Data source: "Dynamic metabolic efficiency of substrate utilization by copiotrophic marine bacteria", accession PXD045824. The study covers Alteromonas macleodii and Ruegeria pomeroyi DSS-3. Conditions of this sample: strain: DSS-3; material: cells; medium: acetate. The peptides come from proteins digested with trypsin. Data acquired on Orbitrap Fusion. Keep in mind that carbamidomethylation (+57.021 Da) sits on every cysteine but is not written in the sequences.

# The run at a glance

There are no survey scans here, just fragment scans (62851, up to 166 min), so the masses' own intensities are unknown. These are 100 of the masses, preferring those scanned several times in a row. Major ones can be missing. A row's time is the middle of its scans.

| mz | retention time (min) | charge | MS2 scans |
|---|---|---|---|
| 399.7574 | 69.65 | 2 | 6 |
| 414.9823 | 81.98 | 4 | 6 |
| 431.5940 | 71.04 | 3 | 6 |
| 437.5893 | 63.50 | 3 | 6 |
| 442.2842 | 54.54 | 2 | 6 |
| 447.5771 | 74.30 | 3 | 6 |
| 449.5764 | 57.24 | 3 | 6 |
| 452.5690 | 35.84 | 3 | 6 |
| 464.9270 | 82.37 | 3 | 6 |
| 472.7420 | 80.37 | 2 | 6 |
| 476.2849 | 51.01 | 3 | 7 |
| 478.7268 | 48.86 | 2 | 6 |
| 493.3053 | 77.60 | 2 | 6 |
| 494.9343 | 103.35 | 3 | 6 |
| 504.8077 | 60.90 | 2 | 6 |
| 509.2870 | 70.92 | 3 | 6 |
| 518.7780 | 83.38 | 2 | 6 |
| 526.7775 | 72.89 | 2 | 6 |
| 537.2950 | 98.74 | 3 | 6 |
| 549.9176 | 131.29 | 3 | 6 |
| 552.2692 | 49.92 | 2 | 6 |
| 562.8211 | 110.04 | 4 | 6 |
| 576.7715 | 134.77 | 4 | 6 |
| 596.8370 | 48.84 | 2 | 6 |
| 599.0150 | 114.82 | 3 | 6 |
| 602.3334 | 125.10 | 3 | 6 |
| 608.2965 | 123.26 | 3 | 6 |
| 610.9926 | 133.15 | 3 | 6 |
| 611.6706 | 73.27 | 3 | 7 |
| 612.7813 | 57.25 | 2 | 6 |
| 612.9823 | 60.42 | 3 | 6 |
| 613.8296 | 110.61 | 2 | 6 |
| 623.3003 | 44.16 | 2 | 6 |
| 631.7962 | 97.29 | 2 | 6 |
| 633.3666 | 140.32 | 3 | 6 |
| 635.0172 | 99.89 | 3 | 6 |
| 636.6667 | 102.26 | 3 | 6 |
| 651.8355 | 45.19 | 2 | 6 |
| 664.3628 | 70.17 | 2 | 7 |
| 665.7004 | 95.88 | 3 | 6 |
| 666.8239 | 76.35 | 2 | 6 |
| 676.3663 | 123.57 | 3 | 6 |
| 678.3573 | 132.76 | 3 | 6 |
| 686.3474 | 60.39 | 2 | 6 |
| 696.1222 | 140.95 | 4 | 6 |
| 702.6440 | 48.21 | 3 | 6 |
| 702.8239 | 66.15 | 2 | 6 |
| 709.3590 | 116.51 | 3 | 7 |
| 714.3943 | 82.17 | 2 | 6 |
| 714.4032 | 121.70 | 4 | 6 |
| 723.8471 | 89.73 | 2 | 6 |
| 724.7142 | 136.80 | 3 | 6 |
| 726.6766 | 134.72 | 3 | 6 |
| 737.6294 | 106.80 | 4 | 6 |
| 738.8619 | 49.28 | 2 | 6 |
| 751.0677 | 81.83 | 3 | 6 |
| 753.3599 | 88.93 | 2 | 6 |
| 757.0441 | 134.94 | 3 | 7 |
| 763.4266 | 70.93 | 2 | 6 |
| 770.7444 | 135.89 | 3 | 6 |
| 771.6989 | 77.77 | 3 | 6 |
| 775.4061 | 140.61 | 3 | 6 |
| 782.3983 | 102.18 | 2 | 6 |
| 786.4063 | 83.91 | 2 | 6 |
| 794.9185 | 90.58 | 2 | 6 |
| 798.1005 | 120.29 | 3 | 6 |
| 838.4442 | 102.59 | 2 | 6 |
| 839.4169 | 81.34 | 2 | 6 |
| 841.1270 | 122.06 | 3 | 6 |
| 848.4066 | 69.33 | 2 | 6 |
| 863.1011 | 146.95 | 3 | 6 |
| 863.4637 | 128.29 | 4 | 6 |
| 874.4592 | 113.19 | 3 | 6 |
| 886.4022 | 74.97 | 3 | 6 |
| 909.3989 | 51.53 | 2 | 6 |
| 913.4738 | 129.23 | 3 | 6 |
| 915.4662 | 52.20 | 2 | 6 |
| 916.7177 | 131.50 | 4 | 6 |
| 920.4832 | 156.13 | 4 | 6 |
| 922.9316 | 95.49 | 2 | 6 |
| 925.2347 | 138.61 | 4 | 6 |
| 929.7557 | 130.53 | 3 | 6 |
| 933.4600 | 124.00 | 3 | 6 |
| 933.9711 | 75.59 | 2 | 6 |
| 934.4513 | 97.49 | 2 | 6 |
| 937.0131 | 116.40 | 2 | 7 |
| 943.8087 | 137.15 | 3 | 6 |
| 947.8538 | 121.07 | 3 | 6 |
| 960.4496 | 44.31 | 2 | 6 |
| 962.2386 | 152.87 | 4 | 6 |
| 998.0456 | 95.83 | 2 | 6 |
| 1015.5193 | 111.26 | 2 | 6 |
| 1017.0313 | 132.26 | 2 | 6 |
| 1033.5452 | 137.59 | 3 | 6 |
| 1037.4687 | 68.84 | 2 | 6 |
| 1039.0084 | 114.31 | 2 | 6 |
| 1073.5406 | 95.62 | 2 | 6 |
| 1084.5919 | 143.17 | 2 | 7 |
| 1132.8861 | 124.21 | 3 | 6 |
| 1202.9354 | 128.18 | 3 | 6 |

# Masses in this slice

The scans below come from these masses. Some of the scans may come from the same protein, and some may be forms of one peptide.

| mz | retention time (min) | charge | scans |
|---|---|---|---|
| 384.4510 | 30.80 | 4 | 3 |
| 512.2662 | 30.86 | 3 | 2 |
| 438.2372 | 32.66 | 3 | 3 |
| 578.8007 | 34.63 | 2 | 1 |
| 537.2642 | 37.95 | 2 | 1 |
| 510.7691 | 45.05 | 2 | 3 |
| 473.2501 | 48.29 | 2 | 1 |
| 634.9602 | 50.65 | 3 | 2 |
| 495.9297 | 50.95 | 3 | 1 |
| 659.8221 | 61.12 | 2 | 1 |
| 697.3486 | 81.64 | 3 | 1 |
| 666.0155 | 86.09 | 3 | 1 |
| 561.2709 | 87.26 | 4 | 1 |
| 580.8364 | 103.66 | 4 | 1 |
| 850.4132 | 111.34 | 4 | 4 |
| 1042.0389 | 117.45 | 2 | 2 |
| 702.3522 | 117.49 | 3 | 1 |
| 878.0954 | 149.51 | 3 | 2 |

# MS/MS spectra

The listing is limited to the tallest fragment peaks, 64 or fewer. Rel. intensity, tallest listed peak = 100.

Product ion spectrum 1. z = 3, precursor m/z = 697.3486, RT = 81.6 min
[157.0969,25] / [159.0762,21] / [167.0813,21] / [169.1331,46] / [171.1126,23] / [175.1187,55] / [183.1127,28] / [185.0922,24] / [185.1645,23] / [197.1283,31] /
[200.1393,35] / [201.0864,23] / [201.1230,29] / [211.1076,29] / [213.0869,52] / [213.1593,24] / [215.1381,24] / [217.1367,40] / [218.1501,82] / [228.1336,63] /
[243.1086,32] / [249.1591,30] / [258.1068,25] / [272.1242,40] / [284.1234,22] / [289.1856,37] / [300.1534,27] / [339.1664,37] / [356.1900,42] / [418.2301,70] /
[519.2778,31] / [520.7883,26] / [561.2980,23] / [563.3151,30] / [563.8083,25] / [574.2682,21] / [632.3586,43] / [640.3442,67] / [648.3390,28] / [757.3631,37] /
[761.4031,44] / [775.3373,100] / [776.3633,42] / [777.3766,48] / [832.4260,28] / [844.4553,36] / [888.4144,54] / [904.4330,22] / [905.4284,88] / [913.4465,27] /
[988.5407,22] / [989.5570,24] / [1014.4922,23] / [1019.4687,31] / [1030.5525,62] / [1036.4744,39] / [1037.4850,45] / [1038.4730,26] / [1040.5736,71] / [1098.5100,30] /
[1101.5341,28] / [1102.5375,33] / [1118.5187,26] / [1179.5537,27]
Annotated peaks: no assignments
Interpretation: no peptide assigned

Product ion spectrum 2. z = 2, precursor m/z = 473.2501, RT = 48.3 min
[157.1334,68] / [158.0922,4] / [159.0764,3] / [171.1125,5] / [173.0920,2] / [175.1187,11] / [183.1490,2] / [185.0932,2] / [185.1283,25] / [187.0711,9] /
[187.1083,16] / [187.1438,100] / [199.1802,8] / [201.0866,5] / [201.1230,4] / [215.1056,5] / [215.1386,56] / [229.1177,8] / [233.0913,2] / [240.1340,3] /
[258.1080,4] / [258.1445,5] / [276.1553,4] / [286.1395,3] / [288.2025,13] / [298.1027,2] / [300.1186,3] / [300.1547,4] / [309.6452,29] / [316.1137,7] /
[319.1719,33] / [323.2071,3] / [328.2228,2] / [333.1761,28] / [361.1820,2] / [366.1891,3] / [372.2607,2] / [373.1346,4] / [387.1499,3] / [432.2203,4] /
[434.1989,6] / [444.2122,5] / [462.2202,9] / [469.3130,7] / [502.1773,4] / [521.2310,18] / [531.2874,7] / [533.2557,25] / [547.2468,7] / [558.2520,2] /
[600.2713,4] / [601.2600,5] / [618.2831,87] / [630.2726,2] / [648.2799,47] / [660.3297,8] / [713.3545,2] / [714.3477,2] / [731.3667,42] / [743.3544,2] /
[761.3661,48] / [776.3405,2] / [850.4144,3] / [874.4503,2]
Annotated peaks: 158.0922 -> y1-NH3, 175.1187 -> y1, 185.0932 -> internal-PS, 187.1438 -> a2, 215.1386 -> b2, 300.1186 -> internal-PSD, 309.6452 -> y6^2, 319.1719 -> y3, 328.2228 -> b3, 366.1891 -> y7^2, 387.1499 -> internal-PSDS, 434.1989 -> y4, 521.2310 -> y5, 600.2713 -> y6-H2O, 601.2600 -> y6-NH3, 618.2831 -> y6, 713.3545 -> y7-H2O, 714.3477 -> y7-NH3, 731.3667 -> y7
Interpretation: TILPSDSGR
Reliability: 0.90
Lower-ranked matches: none close
Likely also present: DVAEGLGER/2 at m/z 473.23, with 286.1395 -> b3, 361.1820 -> y3, 531.2874 -> y5, 660.3297 -> y6

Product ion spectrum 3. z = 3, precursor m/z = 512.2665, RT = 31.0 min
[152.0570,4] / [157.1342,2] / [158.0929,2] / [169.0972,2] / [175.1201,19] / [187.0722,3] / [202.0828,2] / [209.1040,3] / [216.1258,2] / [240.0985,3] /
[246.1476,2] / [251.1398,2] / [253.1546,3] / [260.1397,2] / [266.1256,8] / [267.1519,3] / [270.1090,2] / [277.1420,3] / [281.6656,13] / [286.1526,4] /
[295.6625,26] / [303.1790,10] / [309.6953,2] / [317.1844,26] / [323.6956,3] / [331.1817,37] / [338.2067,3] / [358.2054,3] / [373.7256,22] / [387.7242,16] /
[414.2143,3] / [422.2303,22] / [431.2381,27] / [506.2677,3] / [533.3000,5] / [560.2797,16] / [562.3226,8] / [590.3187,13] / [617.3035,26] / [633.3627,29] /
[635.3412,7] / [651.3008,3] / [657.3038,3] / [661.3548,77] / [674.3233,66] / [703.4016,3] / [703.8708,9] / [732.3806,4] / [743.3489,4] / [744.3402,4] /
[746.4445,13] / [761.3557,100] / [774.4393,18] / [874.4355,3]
Annotated peaks: 158.0929 -> y1-NH3, 169.0972 -> internal-PA, 175.1201 -> y1, 187.0722 -> internal-GE, 202.0828 -> internal-SGG, 216.1258 -> y3^2, 251.1398 -> b5-H2O^2, 266.1256 -> b3, 286.1526 -> y2-NH3, 295.6625 -> b6^2, 303.1790 -> y2, 331.1817 -> b7^2, 387.7242 -> b8^2, 414.2143 -> y3-NH3, 422.2303 -> b4, 431.2381 -> y3, 506.2677 -> prec-H2O^3, 560.2797 -> y4, 562.3226 -> a6, 590.3187 -> b6, 617.3035 -> y5, 633.3627 -> a7, 635.3412 -> y12^2, 657.3038 -> y6-NH3, 661.3548 -> b7, 674.3233 -> y6, 703.8708 -> y13^2, 732.3806 -> y14^2, 743.3489 -> y7-H2O, 746.4445 -> a8, 761.3557 -> y7, 774.4393 -> b8, 874.4355 -> y8
Interpretation: AGHRPAALSGGEQQR
Reliability: 0.99
Lower-ranked matches: none close

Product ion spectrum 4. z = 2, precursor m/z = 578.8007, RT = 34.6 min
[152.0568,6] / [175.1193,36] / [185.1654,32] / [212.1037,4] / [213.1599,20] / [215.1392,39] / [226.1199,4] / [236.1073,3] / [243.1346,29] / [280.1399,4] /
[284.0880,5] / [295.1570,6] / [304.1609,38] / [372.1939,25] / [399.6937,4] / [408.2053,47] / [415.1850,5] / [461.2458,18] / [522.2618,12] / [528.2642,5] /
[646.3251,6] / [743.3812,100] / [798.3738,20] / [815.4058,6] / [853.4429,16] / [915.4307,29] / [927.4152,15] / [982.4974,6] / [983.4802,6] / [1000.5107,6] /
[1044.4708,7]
Annotated peaks: 175.1193 -> y1, 185.1654 -> a2, 213.1599 -> b2, 295.1570 -> y4^2, 304.1609 -> y2, 399.6937 -> y6-NH3^2, 408.2053 -> y6^2, 522.2618 -> y8^2, 798.3738 -> y6-NH3, 815.4058 -> y6, 853.4429 -> b7, 927.4152 -> y7-NH3
Interpretation: IVEPEREER
Reliability: 0.99
Lower-ranked matches: none close
Likely also present: LEGDPNAGGATR/2 at m/z 579.28, with 243.1346 -> b2, 415.1850 -> b4, 461.2458 -> y5, 646.3251 -> y7, 743.3812 -> y8, 915.4307 -> y10, 1044.4708 -> y11

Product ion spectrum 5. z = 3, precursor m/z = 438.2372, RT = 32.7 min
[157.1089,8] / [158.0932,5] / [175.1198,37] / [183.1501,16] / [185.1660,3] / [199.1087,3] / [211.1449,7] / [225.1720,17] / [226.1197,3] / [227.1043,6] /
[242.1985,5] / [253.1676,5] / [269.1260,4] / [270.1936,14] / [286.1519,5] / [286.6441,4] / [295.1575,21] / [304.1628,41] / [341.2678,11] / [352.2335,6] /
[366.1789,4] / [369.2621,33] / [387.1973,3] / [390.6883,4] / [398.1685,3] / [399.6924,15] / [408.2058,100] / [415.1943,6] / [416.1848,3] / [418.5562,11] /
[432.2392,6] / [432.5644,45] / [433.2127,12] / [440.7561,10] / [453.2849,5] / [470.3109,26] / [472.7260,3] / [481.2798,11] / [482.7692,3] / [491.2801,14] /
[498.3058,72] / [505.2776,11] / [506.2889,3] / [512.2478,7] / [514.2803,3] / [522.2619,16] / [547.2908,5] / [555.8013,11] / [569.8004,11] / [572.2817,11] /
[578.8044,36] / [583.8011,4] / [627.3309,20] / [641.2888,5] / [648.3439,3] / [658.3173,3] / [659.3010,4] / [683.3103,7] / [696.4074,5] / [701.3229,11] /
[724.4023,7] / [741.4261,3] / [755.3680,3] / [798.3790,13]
Relative to scan 4, the neutral mass is about 156.10 Da heavier. The peaks in common include that scan's y1, y2, y4^2, y6^2 and y8^2. Moved by the same mass: that scan's b2 to 369.2621 (b3 here).
Annotated peaks: 157.1089 -> y1-H2O, 158.0932 -> y1-NH3, 175.1198 -> y1, 199.1087 -> internal-EP-CO, 227.1043 -> internal-EP, 242.1985 -> a2, 253.1676 -> b2-NH3, 270.1936 -> b2, 286.1519 -> y2-H2O, 286.6441 -> y4-NH3^2, 295.1575 -> y4^2, 304.1628 -> y2, 341.2678 -> a3, 352.2335 -> b3-NH3, 369.2621 -> b3, 399.6924 -> y6-NH3^2, 408.2058 -> y6^2, 415.1943 -> y3-H2O, 432.2392 -> prec-H2O^3, 432.5644 -> prec-NH3^3, 440.7561 -> b7^2, 470.3109 -> a4, 472.7260 -> y7^2, 481.2798 -> b4-NH3, 498.3058 -> b4, 505.2776 -> b8^2, 512.2478 -> internal-EPER, 522.2619 -> y8^2, 569.8004 -> b9^2, 572.2817 -> y4-NH3, 578.8044 -> y9^2, 641.2888 -> internal-PEREE, 696.4074 -> a6, 701.3229 -> y5-NH3, 724.4023 -> b6, 798.3790 -> y6-NH3
Interpretation: RIVEPEREER
Reliability: 0.99
Lower-ranked matches: none close

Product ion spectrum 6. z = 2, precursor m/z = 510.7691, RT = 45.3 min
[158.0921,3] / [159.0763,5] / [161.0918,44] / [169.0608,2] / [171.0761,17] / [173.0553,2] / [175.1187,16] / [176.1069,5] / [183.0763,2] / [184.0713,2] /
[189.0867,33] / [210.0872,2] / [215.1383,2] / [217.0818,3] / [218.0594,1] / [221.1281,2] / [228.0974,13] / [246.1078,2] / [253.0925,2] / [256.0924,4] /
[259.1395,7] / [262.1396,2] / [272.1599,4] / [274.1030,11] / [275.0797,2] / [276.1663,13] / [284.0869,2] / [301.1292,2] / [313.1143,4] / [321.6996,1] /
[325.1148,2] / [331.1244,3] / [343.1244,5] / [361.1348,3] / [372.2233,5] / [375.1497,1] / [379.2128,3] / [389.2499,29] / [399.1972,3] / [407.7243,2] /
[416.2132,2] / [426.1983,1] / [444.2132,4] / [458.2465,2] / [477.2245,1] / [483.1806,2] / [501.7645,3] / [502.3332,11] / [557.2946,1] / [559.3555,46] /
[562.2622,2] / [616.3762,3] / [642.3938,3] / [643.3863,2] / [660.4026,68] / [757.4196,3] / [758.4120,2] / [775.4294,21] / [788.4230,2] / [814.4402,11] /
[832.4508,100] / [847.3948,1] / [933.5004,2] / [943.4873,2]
Annotated peaks: 158.0921 -> y1-NH3, 159.0763 -> internal-TG, 161.0918 -> a2, 171.0761 -> b2-H2O, 173.0553 -> internal-GD, 175.1187 -> y1, 189.0867 -> b2, 215.1383 -> internal-IT, 217.0818 -> internal-DT, 228.0974 -> b3-H2O, 246.1078 -> b3, 256.0924 -> internal-TGD-H2O, 259.1395 -> y2-NH3, 272.1599 -> internal-TGI, 274.1030 -> internal-TGD, 276.1663 -> y2, 321.6996 -> y6-H2O^2, 331.1244 -> internal-GDTG, 343.1244 -> b4-H2O, 361.1348 -> b4, 372.2233 -> y3-NH3, 375.1497 -> internal-TGDT, 379.2128 -> y7-H2O^2, 389.2499 -> y3, 407.7243 -> y8-H2O^2, 458.2465 -> y9-H2O^2, 501.7645 -> prec-H2O^2, 502.3332 -> y4, 559.3555 -> y5, 642.3938 -> y6-H2O, 660.4026 -> y6, 757.4196 -> y7-H2O, 775.4294 -> y7, 814.4402 -> y8-H2O, 832.4508 -> y8, 933.5004 -> y9
Interpretation: STGDTGIITR
Reliability: 0.99
Lower-ranked matches: none close

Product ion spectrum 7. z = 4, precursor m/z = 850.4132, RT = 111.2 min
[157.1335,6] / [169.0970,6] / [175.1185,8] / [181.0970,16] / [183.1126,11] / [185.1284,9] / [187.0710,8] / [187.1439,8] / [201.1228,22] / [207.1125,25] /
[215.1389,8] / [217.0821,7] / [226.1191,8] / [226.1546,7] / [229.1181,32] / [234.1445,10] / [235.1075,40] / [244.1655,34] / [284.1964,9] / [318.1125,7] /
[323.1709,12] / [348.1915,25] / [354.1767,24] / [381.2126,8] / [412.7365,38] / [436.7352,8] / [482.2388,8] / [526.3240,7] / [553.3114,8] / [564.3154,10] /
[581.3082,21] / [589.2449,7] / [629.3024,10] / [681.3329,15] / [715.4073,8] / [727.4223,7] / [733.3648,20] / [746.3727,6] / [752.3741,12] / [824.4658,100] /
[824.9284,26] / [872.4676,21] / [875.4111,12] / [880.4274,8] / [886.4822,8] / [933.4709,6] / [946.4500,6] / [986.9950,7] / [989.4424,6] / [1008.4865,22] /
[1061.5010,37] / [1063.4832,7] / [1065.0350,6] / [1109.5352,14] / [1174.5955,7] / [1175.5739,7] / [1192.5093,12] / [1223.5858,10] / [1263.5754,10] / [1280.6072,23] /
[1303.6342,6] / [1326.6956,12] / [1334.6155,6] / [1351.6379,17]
Annotated peaks: no assignments
Interpretation: unidentified

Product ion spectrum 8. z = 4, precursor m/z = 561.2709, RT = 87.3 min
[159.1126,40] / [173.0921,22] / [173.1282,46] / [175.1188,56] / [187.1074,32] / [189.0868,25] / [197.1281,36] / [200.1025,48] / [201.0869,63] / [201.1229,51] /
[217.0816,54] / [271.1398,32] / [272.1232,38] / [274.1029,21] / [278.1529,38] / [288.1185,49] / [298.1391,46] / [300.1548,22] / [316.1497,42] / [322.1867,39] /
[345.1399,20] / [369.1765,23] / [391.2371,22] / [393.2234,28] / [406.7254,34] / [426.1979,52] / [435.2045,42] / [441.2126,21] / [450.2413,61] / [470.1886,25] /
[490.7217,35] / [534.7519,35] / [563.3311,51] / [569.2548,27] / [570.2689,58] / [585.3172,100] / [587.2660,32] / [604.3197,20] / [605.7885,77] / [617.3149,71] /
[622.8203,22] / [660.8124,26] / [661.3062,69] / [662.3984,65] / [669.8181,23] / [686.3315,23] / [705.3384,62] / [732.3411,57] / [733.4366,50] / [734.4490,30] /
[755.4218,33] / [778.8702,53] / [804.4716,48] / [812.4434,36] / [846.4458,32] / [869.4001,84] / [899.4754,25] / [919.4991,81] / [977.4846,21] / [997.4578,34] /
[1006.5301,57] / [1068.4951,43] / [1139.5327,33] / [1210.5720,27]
Annotated peaks: 159.1126 -> a2, 173.0921 -> internal-EA-CO, 175.1188 -> y1, 187.1074 -> b2, 189.0868 -> internal-SE-CO, 200.1025 -> internal-AQ, 201.0869 -> internal-EA, 217.0816 -> internal-SE, 271.1398 -> internal-AQA, 272.1232 -> internal-EAA, 288.1185 -> internal-SEA, 298.1391 -> b3-H2O, 300.1548 -> y5-H2O^2, 316.1497 -> b3, 322.1867 -> y2, 369.1765 -> b4-H2O, 393.2234 -> y3, 426.1979 -> y7-H2O^2, 435.2045 -> y7^2, 490.7217 -> y8-NH3^2, 534.7519 -> y9^2, 569.2548 -> b6-H2O, 570.2689 -> y10^2, 587.2660 -> b6, 605.7885 -> y11^2, 617.3149 -> y5, 660.8124 -> y12-H2O^2, 661.3062 -> y12-NH3^2, 669.8181 -> y12^2, 686.3315 -> b7, 705.3384 -> y13^2, 732.3411 -> y6, 778.8702 -> y14^2, 869.4001 -> y7, 997.4578 -> y8, 1068.4951 -> y9, 1139.5327 -> y10, 1210.5720 -> y11
Interpretation: VSEAAEVFAQAAAQHDSHAFR
Reliability: 0.99
Lower-ranked matches: none close
Likely also present: LSDAAVQIFR/2 at m/z 560.31, with 201.1229 -> b2, 563.3311 -> y4, 662.3984 -> y5, 733.4366 -> y6, 804.4716 -> y7, 919.4991 -> y8, 1006.5301 -> y9

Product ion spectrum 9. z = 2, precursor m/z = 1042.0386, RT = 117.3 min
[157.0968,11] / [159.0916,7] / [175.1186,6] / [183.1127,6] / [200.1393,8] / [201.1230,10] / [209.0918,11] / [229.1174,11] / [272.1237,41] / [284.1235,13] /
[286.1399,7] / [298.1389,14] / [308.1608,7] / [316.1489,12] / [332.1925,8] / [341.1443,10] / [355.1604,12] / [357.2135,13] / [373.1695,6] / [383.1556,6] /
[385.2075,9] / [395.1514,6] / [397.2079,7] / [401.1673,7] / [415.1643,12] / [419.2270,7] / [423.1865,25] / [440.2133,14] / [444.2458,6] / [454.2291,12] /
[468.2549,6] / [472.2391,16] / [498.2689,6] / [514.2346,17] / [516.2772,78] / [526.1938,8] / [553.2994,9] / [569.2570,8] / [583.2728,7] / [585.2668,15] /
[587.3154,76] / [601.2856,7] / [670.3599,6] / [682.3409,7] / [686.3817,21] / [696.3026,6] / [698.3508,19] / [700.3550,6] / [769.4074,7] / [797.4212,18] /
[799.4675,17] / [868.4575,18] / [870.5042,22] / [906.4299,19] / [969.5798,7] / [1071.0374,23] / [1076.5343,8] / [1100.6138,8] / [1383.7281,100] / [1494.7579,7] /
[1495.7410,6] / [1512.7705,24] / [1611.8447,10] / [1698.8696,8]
Annotated peaks: 157.0968 -> b2, 183.1127 -> internal-LS-H2O, 201.1230 -> internal-LS, 229.1174 -> internal-DL, 272.1237 -> b3, 284.1235 -> internal-EPG, 298.1389 -> internal-DLS-H2O, 316.1489 -> internal-DLS, 332.1925 -> y4, 357.2135 -> a4, 385.2075 -> b4, 415.1643 -> internal-PGEM, 419.2270 -> y5, 444.2458 -> a5, 454.2291 -> b5-H2O, 472.2391 -> b5, 498.2689 -> y6-H2O, 514.2346 -> internal-PGEMV, 516.2772 -> y6, 553.2994 -> b6-H2O, 585.2668 -> internal-PGEMVA, 587.3154 -> y7, 682.3409 -> b7-H2O, 686.3817 -> y8, 700.3550 -> b7, 797.4212 -> y17-H2O^2, 799.4675 -> y9, 870.5042 -> y10, 969.5798 -> y11, 1100.6138 -> y12, 1383.7281 -> y15, 1494.7579 -> y16-H2O, 1495.7410 -> y16-NH3, 1512.7705 -> y16, 1611.8447 -> y17, 1698.8696 -> y18
Interpretation: GVDLSVEPGEMVALVAPSGAGK
Reliability: 0.99
Lower-ranked matches: none close

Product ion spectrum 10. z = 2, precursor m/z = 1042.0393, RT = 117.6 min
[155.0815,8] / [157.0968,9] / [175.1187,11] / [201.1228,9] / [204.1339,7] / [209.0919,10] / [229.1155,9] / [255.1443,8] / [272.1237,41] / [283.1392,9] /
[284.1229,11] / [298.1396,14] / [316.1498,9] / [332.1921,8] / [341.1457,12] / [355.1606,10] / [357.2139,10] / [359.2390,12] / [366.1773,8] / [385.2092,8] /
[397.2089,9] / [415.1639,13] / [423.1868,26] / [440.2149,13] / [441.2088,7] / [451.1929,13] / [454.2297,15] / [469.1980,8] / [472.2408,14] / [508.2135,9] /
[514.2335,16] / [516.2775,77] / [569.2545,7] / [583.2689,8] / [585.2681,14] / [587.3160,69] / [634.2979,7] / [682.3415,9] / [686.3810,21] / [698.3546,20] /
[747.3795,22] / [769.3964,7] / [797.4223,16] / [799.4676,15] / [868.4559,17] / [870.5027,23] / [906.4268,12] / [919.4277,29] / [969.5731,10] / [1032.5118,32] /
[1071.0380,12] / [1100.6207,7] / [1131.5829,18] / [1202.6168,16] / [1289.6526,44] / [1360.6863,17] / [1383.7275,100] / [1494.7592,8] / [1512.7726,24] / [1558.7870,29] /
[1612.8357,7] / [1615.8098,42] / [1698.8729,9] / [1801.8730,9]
The same precursor as scan 9 and at about the same time. The peaks in common include scan 9's y8, y9, y10, y11, y12, y15, y16 and y18.
Annotated peaks: 157.0968 -> b2, 201.1228 -> internal-LS, 204.1339 -> y2, 272.1237 -> b3, 284.1229 -> internal-EPG, 298.1396 -> internal-DLS-H2O, 316.1498 -> internal-DLS, 332.1921 -> y4, 357.2139 -> a4, 385.2092 -> b4, 415.1639 -> internal-PGEM, 454.2297 -> b5-H2O, 472.2408 -> b5, 514.2335 -> internal-PGEMV, 516.2775 -> y6, 585.2681 -> internal-PGEMVA, 587.3160 -> y7, 682.3415 -> b7-H2O, 686.3810 -> y8, 797.4223 -> y17-H2O^2, 799.4676 -> y9, 870.5027 -> y10, 969.5731 -> y11, 1100.6207 -> y12, 1383.7275 -> y15, 1494.7592 -> y16-H2O, 1512.7726 -> y16, 1698.8729 -> y18
Interpretation: GVDLSVEPGEMVALVAPSGAGK
Reliability: 0.99
Lower-ranked matches: none close
Likely also present: GPGAGEGPTASAVLGDICDIAR/2 at m/z 1042.51, with 155.0815 -> b2, 175.1187 -> y1, 283.1392 -> b4, 359.2390 -> y3, 634.2979 -> y5, 747.3795 -> y6, 919.4277 -> y8, 1032.5118 -> y9, 1131.5829 -> y10, 1202.6168 -> y11, 1289.6526 -> y12, 1360.6863 -> y13, 1558.7870 -> y15, 1615.8098 -> y16, 1801.8730 -> y18

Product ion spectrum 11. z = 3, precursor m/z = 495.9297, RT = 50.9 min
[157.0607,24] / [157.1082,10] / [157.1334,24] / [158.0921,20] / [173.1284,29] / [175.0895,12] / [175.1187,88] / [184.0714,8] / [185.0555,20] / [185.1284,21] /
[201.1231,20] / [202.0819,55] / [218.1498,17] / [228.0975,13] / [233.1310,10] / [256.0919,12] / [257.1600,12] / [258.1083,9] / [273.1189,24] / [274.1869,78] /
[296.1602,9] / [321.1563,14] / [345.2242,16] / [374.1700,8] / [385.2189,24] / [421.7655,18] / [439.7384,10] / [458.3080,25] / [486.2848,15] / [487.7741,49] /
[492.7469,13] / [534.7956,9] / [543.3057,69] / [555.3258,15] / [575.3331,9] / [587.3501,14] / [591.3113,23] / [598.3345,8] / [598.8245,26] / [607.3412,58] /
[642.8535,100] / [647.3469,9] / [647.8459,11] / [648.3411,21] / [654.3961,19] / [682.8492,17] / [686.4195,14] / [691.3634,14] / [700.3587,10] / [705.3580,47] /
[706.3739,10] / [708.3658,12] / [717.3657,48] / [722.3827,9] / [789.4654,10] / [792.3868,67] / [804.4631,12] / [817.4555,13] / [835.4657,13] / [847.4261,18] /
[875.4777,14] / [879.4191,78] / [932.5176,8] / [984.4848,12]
Annotated peaks: 157.1082 -> y1-H2O, 157.1334 -> internal-IA-CO, 158.0921 -> y1-NH3, 175.1187 -> y1, 184.0714 -> b2-H2O, 185.0555 -> b2-NH3, 185.1284 -> internal-IA, 202.0819 -> b2, 256.0919 -> b3-NH3, 257.1600 -> y2-NH3, 273.1189 -> b3, 274.1869 -> y2, 345.2242 -> y3, 421.7655 -> y7^2, 458.3080 -> y4, 486.2848 -> y8^2, 534.7956 -> y9-NH3^2, 543.3057 -> y9^2, 587.3501 -> y5, 598.3345 -> y10-H2O^2, 598.8245 -> y10-NH3^2, 607.3412 -> y10^2, 642.8535 -> y11^2, 686.4195 -> y6, 691.3634 -> y12-NH3^2
Interpretation: SNAQNERVEIAVR
Reliability: 0.99
Lower-ranked matches: none close
Likely also present: RLDAVVYR/2 at m/z 496.29, with 385.2189 -> b3, 555.3258 -> b5, 654.3961 -> b6, 722.3827 -> y6, 817.4555 -> b7, 835.4657 -> y7

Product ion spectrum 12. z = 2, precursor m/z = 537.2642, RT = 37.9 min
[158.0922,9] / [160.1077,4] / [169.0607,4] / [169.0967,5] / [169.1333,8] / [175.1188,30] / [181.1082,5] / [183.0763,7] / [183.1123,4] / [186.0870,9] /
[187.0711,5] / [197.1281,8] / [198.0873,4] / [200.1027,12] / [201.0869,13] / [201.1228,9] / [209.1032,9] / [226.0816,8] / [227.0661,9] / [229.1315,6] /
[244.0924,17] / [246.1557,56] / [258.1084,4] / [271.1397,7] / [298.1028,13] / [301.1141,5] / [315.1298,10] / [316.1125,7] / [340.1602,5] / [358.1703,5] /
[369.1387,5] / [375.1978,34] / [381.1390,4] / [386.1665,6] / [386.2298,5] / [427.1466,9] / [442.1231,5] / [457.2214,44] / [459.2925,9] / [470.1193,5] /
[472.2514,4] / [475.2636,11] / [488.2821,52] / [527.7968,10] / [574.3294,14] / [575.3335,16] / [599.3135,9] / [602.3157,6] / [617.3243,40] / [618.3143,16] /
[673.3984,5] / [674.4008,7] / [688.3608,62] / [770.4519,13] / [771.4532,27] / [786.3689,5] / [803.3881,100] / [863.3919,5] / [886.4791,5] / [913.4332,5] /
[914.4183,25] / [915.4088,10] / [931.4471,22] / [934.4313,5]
Annotated peaks: 158.0922 -> y1-NH3, 175.1188 -> y1, 183.0763 -> internal-AE-H2O, 187.0711 -> internal-DA, 200.1027 -> internal-AQ, 201.0869 -> internal-AE, 229.1315 -> y2-NH3, 244.0924 -> internal-QD, 246.1557 -> y2, 271.1397 -> b3, 298.1028 -> internal-DAE-H2O, 315.1298 -> internal-AQD, 316.1125 -> internal-DAE, 358.1703 -> y3-NH3, 369.1387 -> b4-NH3, 375.1978 -> y3, 386.1665 -> b4, 457.2214 -> y8-H2O^2, 488.2821 -> y4, 599.3135 -> y5-H2O, 617.3243 -> y5, 688.3608 -> y6, 786.3689 -> y7-NH3, 803.3881 -> y7, 913.4332 -> y8-H2O, 914.4183 -> y8-NH3, 931.4471 -> y8
Interpretation: AAQDAEIEAR
Reliability: 0.99
Lower-ranked matches: none close
Likely also present: ANDPVVAQTR/2 at m/z 535.78, with 186.0870 -> b2, 301.1141 -> b3, 475.2636 -> y4, 574.3294 -> y5, 673.3984 -> y6, 770.4519 -> y7

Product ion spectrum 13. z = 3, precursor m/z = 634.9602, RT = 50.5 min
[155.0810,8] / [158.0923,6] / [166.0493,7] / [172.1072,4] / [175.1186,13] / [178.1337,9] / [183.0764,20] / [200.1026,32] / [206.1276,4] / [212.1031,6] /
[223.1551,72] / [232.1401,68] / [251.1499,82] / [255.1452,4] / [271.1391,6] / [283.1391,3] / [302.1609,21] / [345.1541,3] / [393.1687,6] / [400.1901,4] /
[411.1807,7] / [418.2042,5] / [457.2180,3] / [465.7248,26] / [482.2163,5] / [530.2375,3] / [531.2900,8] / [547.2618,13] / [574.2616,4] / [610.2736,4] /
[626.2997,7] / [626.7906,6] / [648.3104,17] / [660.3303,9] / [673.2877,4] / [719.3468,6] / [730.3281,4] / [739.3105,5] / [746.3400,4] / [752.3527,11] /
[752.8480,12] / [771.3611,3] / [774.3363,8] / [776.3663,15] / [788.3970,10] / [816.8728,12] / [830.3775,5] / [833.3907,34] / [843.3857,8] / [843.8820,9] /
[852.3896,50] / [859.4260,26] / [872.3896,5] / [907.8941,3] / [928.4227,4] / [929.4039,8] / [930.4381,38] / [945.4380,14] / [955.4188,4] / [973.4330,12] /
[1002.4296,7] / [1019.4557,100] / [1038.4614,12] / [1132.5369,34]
Annotated peaks: no assignments
Interpretation: unidentified
Several fragments fit a peptide of similar m/z: HLCAQELADGR/2 at m/z 635.30, with 175.1186 -> y1, 232.1401 -> y2, 251.1499 -> b2, 411.1807 -> b3, 418.2042 -> y4, 482.2163 -> b4, 531.2900 -> y5, 610.2736 -> b5, 660.3303 -> y6, 859.4260 -> y8, 1019.4557 -> y9, 1038.4614 -> b9, 1132.5369 -> y10

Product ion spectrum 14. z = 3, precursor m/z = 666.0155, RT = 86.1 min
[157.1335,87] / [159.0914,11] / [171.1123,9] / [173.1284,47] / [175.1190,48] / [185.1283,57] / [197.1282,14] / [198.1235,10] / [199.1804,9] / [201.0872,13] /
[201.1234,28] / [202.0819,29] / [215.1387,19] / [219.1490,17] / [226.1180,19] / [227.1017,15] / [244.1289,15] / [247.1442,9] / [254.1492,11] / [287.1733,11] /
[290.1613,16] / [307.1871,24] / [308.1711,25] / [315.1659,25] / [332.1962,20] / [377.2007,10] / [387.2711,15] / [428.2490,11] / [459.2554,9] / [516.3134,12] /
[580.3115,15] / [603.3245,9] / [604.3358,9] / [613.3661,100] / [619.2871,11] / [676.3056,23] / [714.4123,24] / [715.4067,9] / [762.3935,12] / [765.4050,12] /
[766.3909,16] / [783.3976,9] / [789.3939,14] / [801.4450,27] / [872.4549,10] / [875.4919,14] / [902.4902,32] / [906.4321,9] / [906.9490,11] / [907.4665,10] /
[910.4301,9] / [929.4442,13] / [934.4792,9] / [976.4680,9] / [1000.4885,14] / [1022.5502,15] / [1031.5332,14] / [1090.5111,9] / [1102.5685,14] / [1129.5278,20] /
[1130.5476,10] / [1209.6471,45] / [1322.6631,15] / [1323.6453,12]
Annotated peaks: 157.1335 -> a2, 175.1190 -> y1, 185.1283 -> b2, 201.0872 -> internal-AE, 219.1490 -> internal-FV-CO, 227.1017 -> internal-PE, 244.1289 -> internal-DK, 247.1442 -> internal-FV, 307.1871 -> y5^2, 332.1962 -> b3, 387.2711 -> y3, 516.3134 -> y4, 613.3661 -> y5, 714.4123 -> y6, 783.3976 -> y14^2, 801.4450 -> y7, 902.4902 -> y8, 1031.5332 -> y9, 1102.5685 -> y10, 1322.6631 -> y12
Interpretation: ALFVDKGYAETSTPEIVR
Reliability: 0.99
Lower-ranked matches: none close

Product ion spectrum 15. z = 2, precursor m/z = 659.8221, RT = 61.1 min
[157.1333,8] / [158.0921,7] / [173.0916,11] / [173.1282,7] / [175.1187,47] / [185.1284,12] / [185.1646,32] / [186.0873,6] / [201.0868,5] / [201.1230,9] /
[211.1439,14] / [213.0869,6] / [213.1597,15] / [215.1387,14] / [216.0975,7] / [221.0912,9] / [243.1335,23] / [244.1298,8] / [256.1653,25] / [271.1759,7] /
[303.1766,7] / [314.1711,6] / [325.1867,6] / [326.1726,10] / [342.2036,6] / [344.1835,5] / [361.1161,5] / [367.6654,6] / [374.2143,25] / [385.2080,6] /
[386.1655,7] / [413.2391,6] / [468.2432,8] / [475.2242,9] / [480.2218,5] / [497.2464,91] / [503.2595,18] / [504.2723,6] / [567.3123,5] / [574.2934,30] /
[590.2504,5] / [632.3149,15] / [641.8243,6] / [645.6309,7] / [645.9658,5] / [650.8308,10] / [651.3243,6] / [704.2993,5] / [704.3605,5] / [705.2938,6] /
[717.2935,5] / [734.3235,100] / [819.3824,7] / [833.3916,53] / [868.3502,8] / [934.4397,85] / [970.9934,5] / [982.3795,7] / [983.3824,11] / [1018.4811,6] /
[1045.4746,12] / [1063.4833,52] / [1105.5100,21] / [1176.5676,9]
Annotated peaks: 157.1333 -> internal-AL-CO, 158.0921 -> y1-NH3, 173.0916 -> internal-AE-CO, 173.1282 -> internal-TV-CO, 175.1187 -> y1, 185.1284 -> internal-AL, 201.0868 -> internal-AE, 201.1230 -> internal-TV, 215.1387 -> internal-LE-CO, 243.1335 -> internal-LE, 256.1653 -> b3, 303.1766 -> y3, 314.1711 -> internal-ALE, 326.1726 -> internal-LET-H2O, 344.1835 -> internal-LET, 361.1161 -> internal-CAE, 367.6654 -> y7^2, 374.2143 -> y4, 385.2080 -> b4, 468.2432 -> b5-H2O, 503.2595 -> y5, 567.3123 -> b6-H2O, 574.2934 -> y6, 717.2935 -> y7-NH3, 734.3235 -> y7, 833.3916 -> y8, 934.4397 -> y9, 1045.4746 -> y10-H2O, 1063.4833 -> y10, 1176.5676 -> y11
Interpretation: AALETVCAEAGAR
Reliability: 0.99
Lower-ranked matches: none close
Likely also present: IVSAQDAETLDR/2 at m/z 659.33, with 213.1597 -> b2, 704.3605 -> y6, 819.3824 -> y7, 1018.4811 -> y9, 1105.5100 -> y10

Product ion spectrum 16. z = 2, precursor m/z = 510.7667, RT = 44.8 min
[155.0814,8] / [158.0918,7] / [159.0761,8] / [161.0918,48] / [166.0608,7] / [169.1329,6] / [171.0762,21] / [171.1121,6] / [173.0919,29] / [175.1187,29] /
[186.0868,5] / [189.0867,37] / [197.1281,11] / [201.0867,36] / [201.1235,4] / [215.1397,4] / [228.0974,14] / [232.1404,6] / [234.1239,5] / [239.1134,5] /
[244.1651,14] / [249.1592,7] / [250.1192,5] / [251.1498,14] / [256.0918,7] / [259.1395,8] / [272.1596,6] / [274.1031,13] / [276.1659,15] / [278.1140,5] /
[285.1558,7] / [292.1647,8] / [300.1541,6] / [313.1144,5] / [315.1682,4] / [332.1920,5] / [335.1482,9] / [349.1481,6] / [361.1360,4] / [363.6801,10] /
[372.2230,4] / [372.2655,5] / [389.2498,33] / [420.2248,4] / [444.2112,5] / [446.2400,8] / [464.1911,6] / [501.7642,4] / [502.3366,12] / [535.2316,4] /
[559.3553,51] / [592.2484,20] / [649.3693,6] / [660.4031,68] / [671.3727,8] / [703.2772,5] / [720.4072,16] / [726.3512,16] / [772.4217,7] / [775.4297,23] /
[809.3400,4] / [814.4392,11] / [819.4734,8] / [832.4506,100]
Same precursor as scan 6. Recurring here: that scan's y1, y2, y3, y4, y5, y6, y7 and y8.
Annotated peaks: 158.0918 -> y1-NH3, 159.0761 -> internal-TG, 161.0918 -> a2, 171.0762 -> b2-H2O, 171.1121 -> internal-GI, 175.1187 -> y1, 189.0867 -> b2, 197.1281 -> internal-IT-H2O, 215.1397 -> internal-IT, 228.0974 -> b3-H2O, 256.0918 -> internal-TGD-H2O, 259.1395 -> y2-NH3, 272.1596 -> internal-TGI, 274.1031 -> internal-TGD, 276.1659 -> y2, 361.1360 -> b4, 372.2230 -> y3-NH3, 389.2498 -> y3, 501.7642 -> prec-H2O^2, 502.3366 -> y4, 559.3553 -> y5, 660.4031 -> y6, 775.4297 -> y7, 814.4392 -> y8-H2O, 832.4506 -> y8
Interpretation: STGDTGIITR
Reliability: 0.99
Lower-ranked matches: none close

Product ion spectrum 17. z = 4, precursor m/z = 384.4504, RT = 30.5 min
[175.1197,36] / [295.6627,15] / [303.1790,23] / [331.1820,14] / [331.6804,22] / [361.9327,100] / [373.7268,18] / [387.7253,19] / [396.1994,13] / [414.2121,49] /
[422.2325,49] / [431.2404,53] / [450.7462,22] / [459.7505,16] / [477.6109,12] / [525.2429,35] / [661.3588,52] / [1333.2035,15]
The same neutral mass as scan 3, in a different charge state and at about the same time. Shared peaks include that scan's b4, b6^2, b7, b7^2, b8^2, y1, y2 and y3.
Annotated peaks: 175.1197 -> y1, 295.6627 -> b6^2, 303.1790 -> y2, 331.1820 -> b7^2, 387.7253 -> b8^2, 414.2121 -> y3-NH3, 422.2325 -> b4, 431.2404 -> y3, 450.7462 -> b10-H2O^2, 459.7505 -> b10^2, 661.3588 -> b7
Interpretation: AGHRPAALSGGEQQR
Reliability: 0.99
Lower-ranked matches: none close

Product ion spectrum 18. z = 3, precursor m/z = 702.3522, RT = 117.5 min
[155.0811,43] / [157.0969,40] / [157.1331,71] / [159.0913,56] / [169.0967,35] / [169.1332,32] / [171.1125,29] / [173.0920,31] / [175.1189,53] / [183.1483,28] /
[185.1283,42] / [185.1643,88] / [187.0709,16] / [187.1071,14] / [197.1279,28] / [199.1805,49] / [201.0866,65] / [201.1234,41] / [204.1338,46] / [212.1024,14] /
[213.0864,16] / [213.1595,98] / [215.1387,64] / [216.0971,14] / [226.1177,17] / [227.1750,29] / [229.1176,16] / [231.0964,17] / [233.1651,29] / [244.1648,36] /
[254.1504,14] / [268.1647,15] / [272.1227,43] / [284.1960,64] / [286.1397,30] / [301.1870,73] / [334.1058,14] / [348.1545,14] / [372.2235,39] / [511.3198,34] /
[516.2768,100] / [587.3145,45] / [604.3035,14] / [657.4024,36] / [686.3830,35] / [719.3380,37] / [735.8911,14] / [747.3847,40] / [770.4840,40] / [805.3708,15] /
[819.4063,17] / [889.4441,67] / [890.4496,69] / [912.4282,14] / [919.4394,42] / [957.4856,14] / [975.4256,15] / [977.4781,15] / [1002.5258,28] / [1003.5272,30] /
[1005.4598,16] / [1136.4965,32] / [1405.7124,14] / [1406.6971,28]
Annotated peaks: 157.0969 -> b2, 187.1071 -> y2-NH3, 204.1338 -> y2, 272.1227 -> b3, 516.2768 -> y6, 587.3145 -> y7, 686.3830 -> y8, 1136.4965 -> b11, 1405.7124 -> y15
Interpretation: GVDLSVEPGEMVALVAPSGAGK and a sodium ion in place of a proton (+21.982 Da), position not fixed by the fragments
Reliability: 0.40
Lower-ranked matches: none close

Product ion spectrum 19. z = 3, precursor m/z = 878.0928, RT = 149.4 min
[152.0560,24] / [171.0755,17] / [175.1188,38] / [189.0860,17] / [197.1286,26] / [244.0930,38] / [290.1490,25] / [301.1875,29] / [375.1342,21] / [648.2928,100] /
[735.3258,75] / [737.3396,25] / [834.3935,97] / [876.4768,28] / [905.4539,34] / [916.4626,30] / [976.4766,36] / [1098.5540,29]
Annotated peaks: 175.1188 -> y1, 197.1286 -> b2-H2O, 244.0930 -> internal-QD, 290.1490 -> y2, 375.1342 -> internal-MQD, 648.2928 -> y6, 735.3258 -> y7, 834.3935 -> y8, 976.4766 -> y10, 1098.5540 -> b10
Interpretation: LTALEEELQAAMQDLAAVSGATEDR
Reliability: 0.90
Lower-ranked matches: none close

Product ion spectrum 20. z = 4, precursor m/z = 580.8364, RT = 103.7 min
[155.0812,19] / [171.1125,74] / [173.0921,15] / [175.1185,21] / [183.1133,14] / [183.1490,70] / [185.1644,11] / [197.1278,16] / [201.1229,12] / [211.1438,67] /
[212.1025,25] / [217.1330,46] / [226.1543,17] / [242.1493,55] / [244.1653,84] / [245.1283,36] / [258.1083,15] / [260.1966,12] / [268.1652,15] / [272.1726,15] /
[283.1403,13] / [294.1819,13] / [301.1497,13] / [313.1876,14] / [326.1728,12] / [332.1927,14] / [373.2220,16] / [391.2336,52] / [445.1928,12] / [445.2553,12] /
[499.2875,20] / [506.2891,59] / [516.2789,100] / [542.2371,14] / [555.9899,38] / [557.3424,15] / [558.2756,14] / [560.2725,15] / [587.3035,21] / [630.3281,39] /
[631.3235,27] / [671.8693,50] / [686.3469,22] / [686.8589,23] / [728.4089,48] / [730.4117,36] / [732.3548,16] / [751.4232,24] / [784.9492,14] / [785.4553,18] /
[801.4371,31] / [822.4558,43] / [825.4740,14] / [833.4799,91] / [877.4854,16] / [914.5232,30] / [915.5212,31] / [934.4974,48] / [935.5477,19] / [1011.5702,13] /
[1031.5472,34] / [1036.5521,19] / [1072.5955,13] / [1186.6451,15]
Annotated peaks: 171.1125 -> b2, 175.1185 -> y1, 242.1493 -> b3, 268.1652 -> internal-GLP, 272.1726 -> y2, 301.1497 -> internal-AATG, 313.1876 -> b4, 373.2220 -> y3, 555.9899 -> y16^3, 557.3424 -> y5, 671.8693 -> y13^2, 728.4089 -> y14^2, 751.4232 -> y7, 784.9492 -> y15^2, 785.4553 -> b17^2, 822.4558 -> y8, 833.4799 -> y16^2, 935.5477 -> y9, 1072.5955 -> y10, 1186.6451 -> y11
Interpretation: GIAAATGLPLIGVNHLAGHALTPR
Reliability: 0.99
Lower-ranked matches: none close
Likely also present: MPGFGDLLGQK/2 at m/z 581.80, with 332.1927 -> y3, 730.4117 -> y7, 934.4974 -> y9, 1031.5472 -> y10

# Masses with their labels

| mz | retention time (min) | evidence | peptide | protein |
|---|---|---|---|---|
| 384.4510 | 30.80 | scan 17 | AGHRPAALSGGEQQR | lolD |
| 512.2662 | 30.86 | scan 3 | AGHRPAALSGGEQQR | lolD |
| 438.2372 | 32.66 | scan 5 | RIVEPEREER | DUF4139 domain-containing protein (Q5LM51) |
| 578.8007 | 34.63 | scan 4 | IVEPEREER | DUF4139 domain-containing protein (Q5LM51) |
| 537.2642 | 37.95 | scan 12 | AAQDAEIEAR | DUF4139 domain-containing protein (Q5LM51) |
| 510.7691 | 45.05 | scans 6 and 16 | STGDTGIITR | DUF4139 domain-containing protein (Q5LM51) |
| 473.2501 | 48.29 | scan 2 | TILPSDSGR | DUF4139 domain-containing protein (Q5LM51) |
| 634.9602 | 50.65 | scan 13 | no label | - |
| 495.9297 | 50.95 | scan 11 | SNAQNERVEIAVR | DUF4139 domain-containing protein (Q5LM51) |
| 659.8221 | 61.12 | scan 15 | AALETVCAEAGAR | tsaD |
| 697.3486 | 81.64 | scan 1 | no label | - |
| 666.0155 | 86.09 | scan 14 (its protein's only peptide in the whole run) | ALFVDKGYAETSTPEIVR | Transcriptional regulator, TetR family (Q5LNX3) (rests on one peptide) |
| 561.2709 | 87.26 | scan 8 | VSEAAEVFAQAAAQHDSHAFR | DUF4139 domain-containing protein (Q5LM51) |
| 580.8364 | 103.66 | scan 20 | GIAAATGLPLIGVNHLAGHALTPR | tsaD |
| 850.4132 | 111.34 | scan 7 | no label | - |
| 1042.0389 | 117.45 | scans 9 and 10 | GVDLSVEPGEMVALVAPSGAGK | lolD |
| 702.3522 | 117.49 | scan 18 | GVDLSVEPGEMVALVAPSGAGK and a sodium ion in place of a proton (+21.982 Da), position not fixed by the fragments (only a guess) | lolD, if the peptide is right |
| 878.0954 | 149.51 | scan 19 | LTALEEELQAAMQDLAAVSGATEDR | DUF4139 domain-containing protein (Q5LM51) |

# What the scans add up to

- Scans 2, 4, 5, 6, 8, 11, 12, 16 and 19: 8 peptides of DUF4139 domain-containing protein (SPO3713, Q5LM51). These scans cover residues 187-196, 202-226, 313-322, 377-397, 408-416 and 458-480 of its 554 residues.
- Scans 3, 9, 10 and 17: 2 peptides of Lipoprotein-releasing system ATP-binding protein LolD (lolD, Q5LUD0). These scans cover residues 28-49 and 140-154 of its 228 residues. Scan 18 may belong here too.
- Scans 15 and 20: 2 peptides of tRNA N6-adenosine threonylcarbamoyltransferase (tsaD, Q5LLR7). These scans cover residues 105-128 and 294-306 of its 365 residues.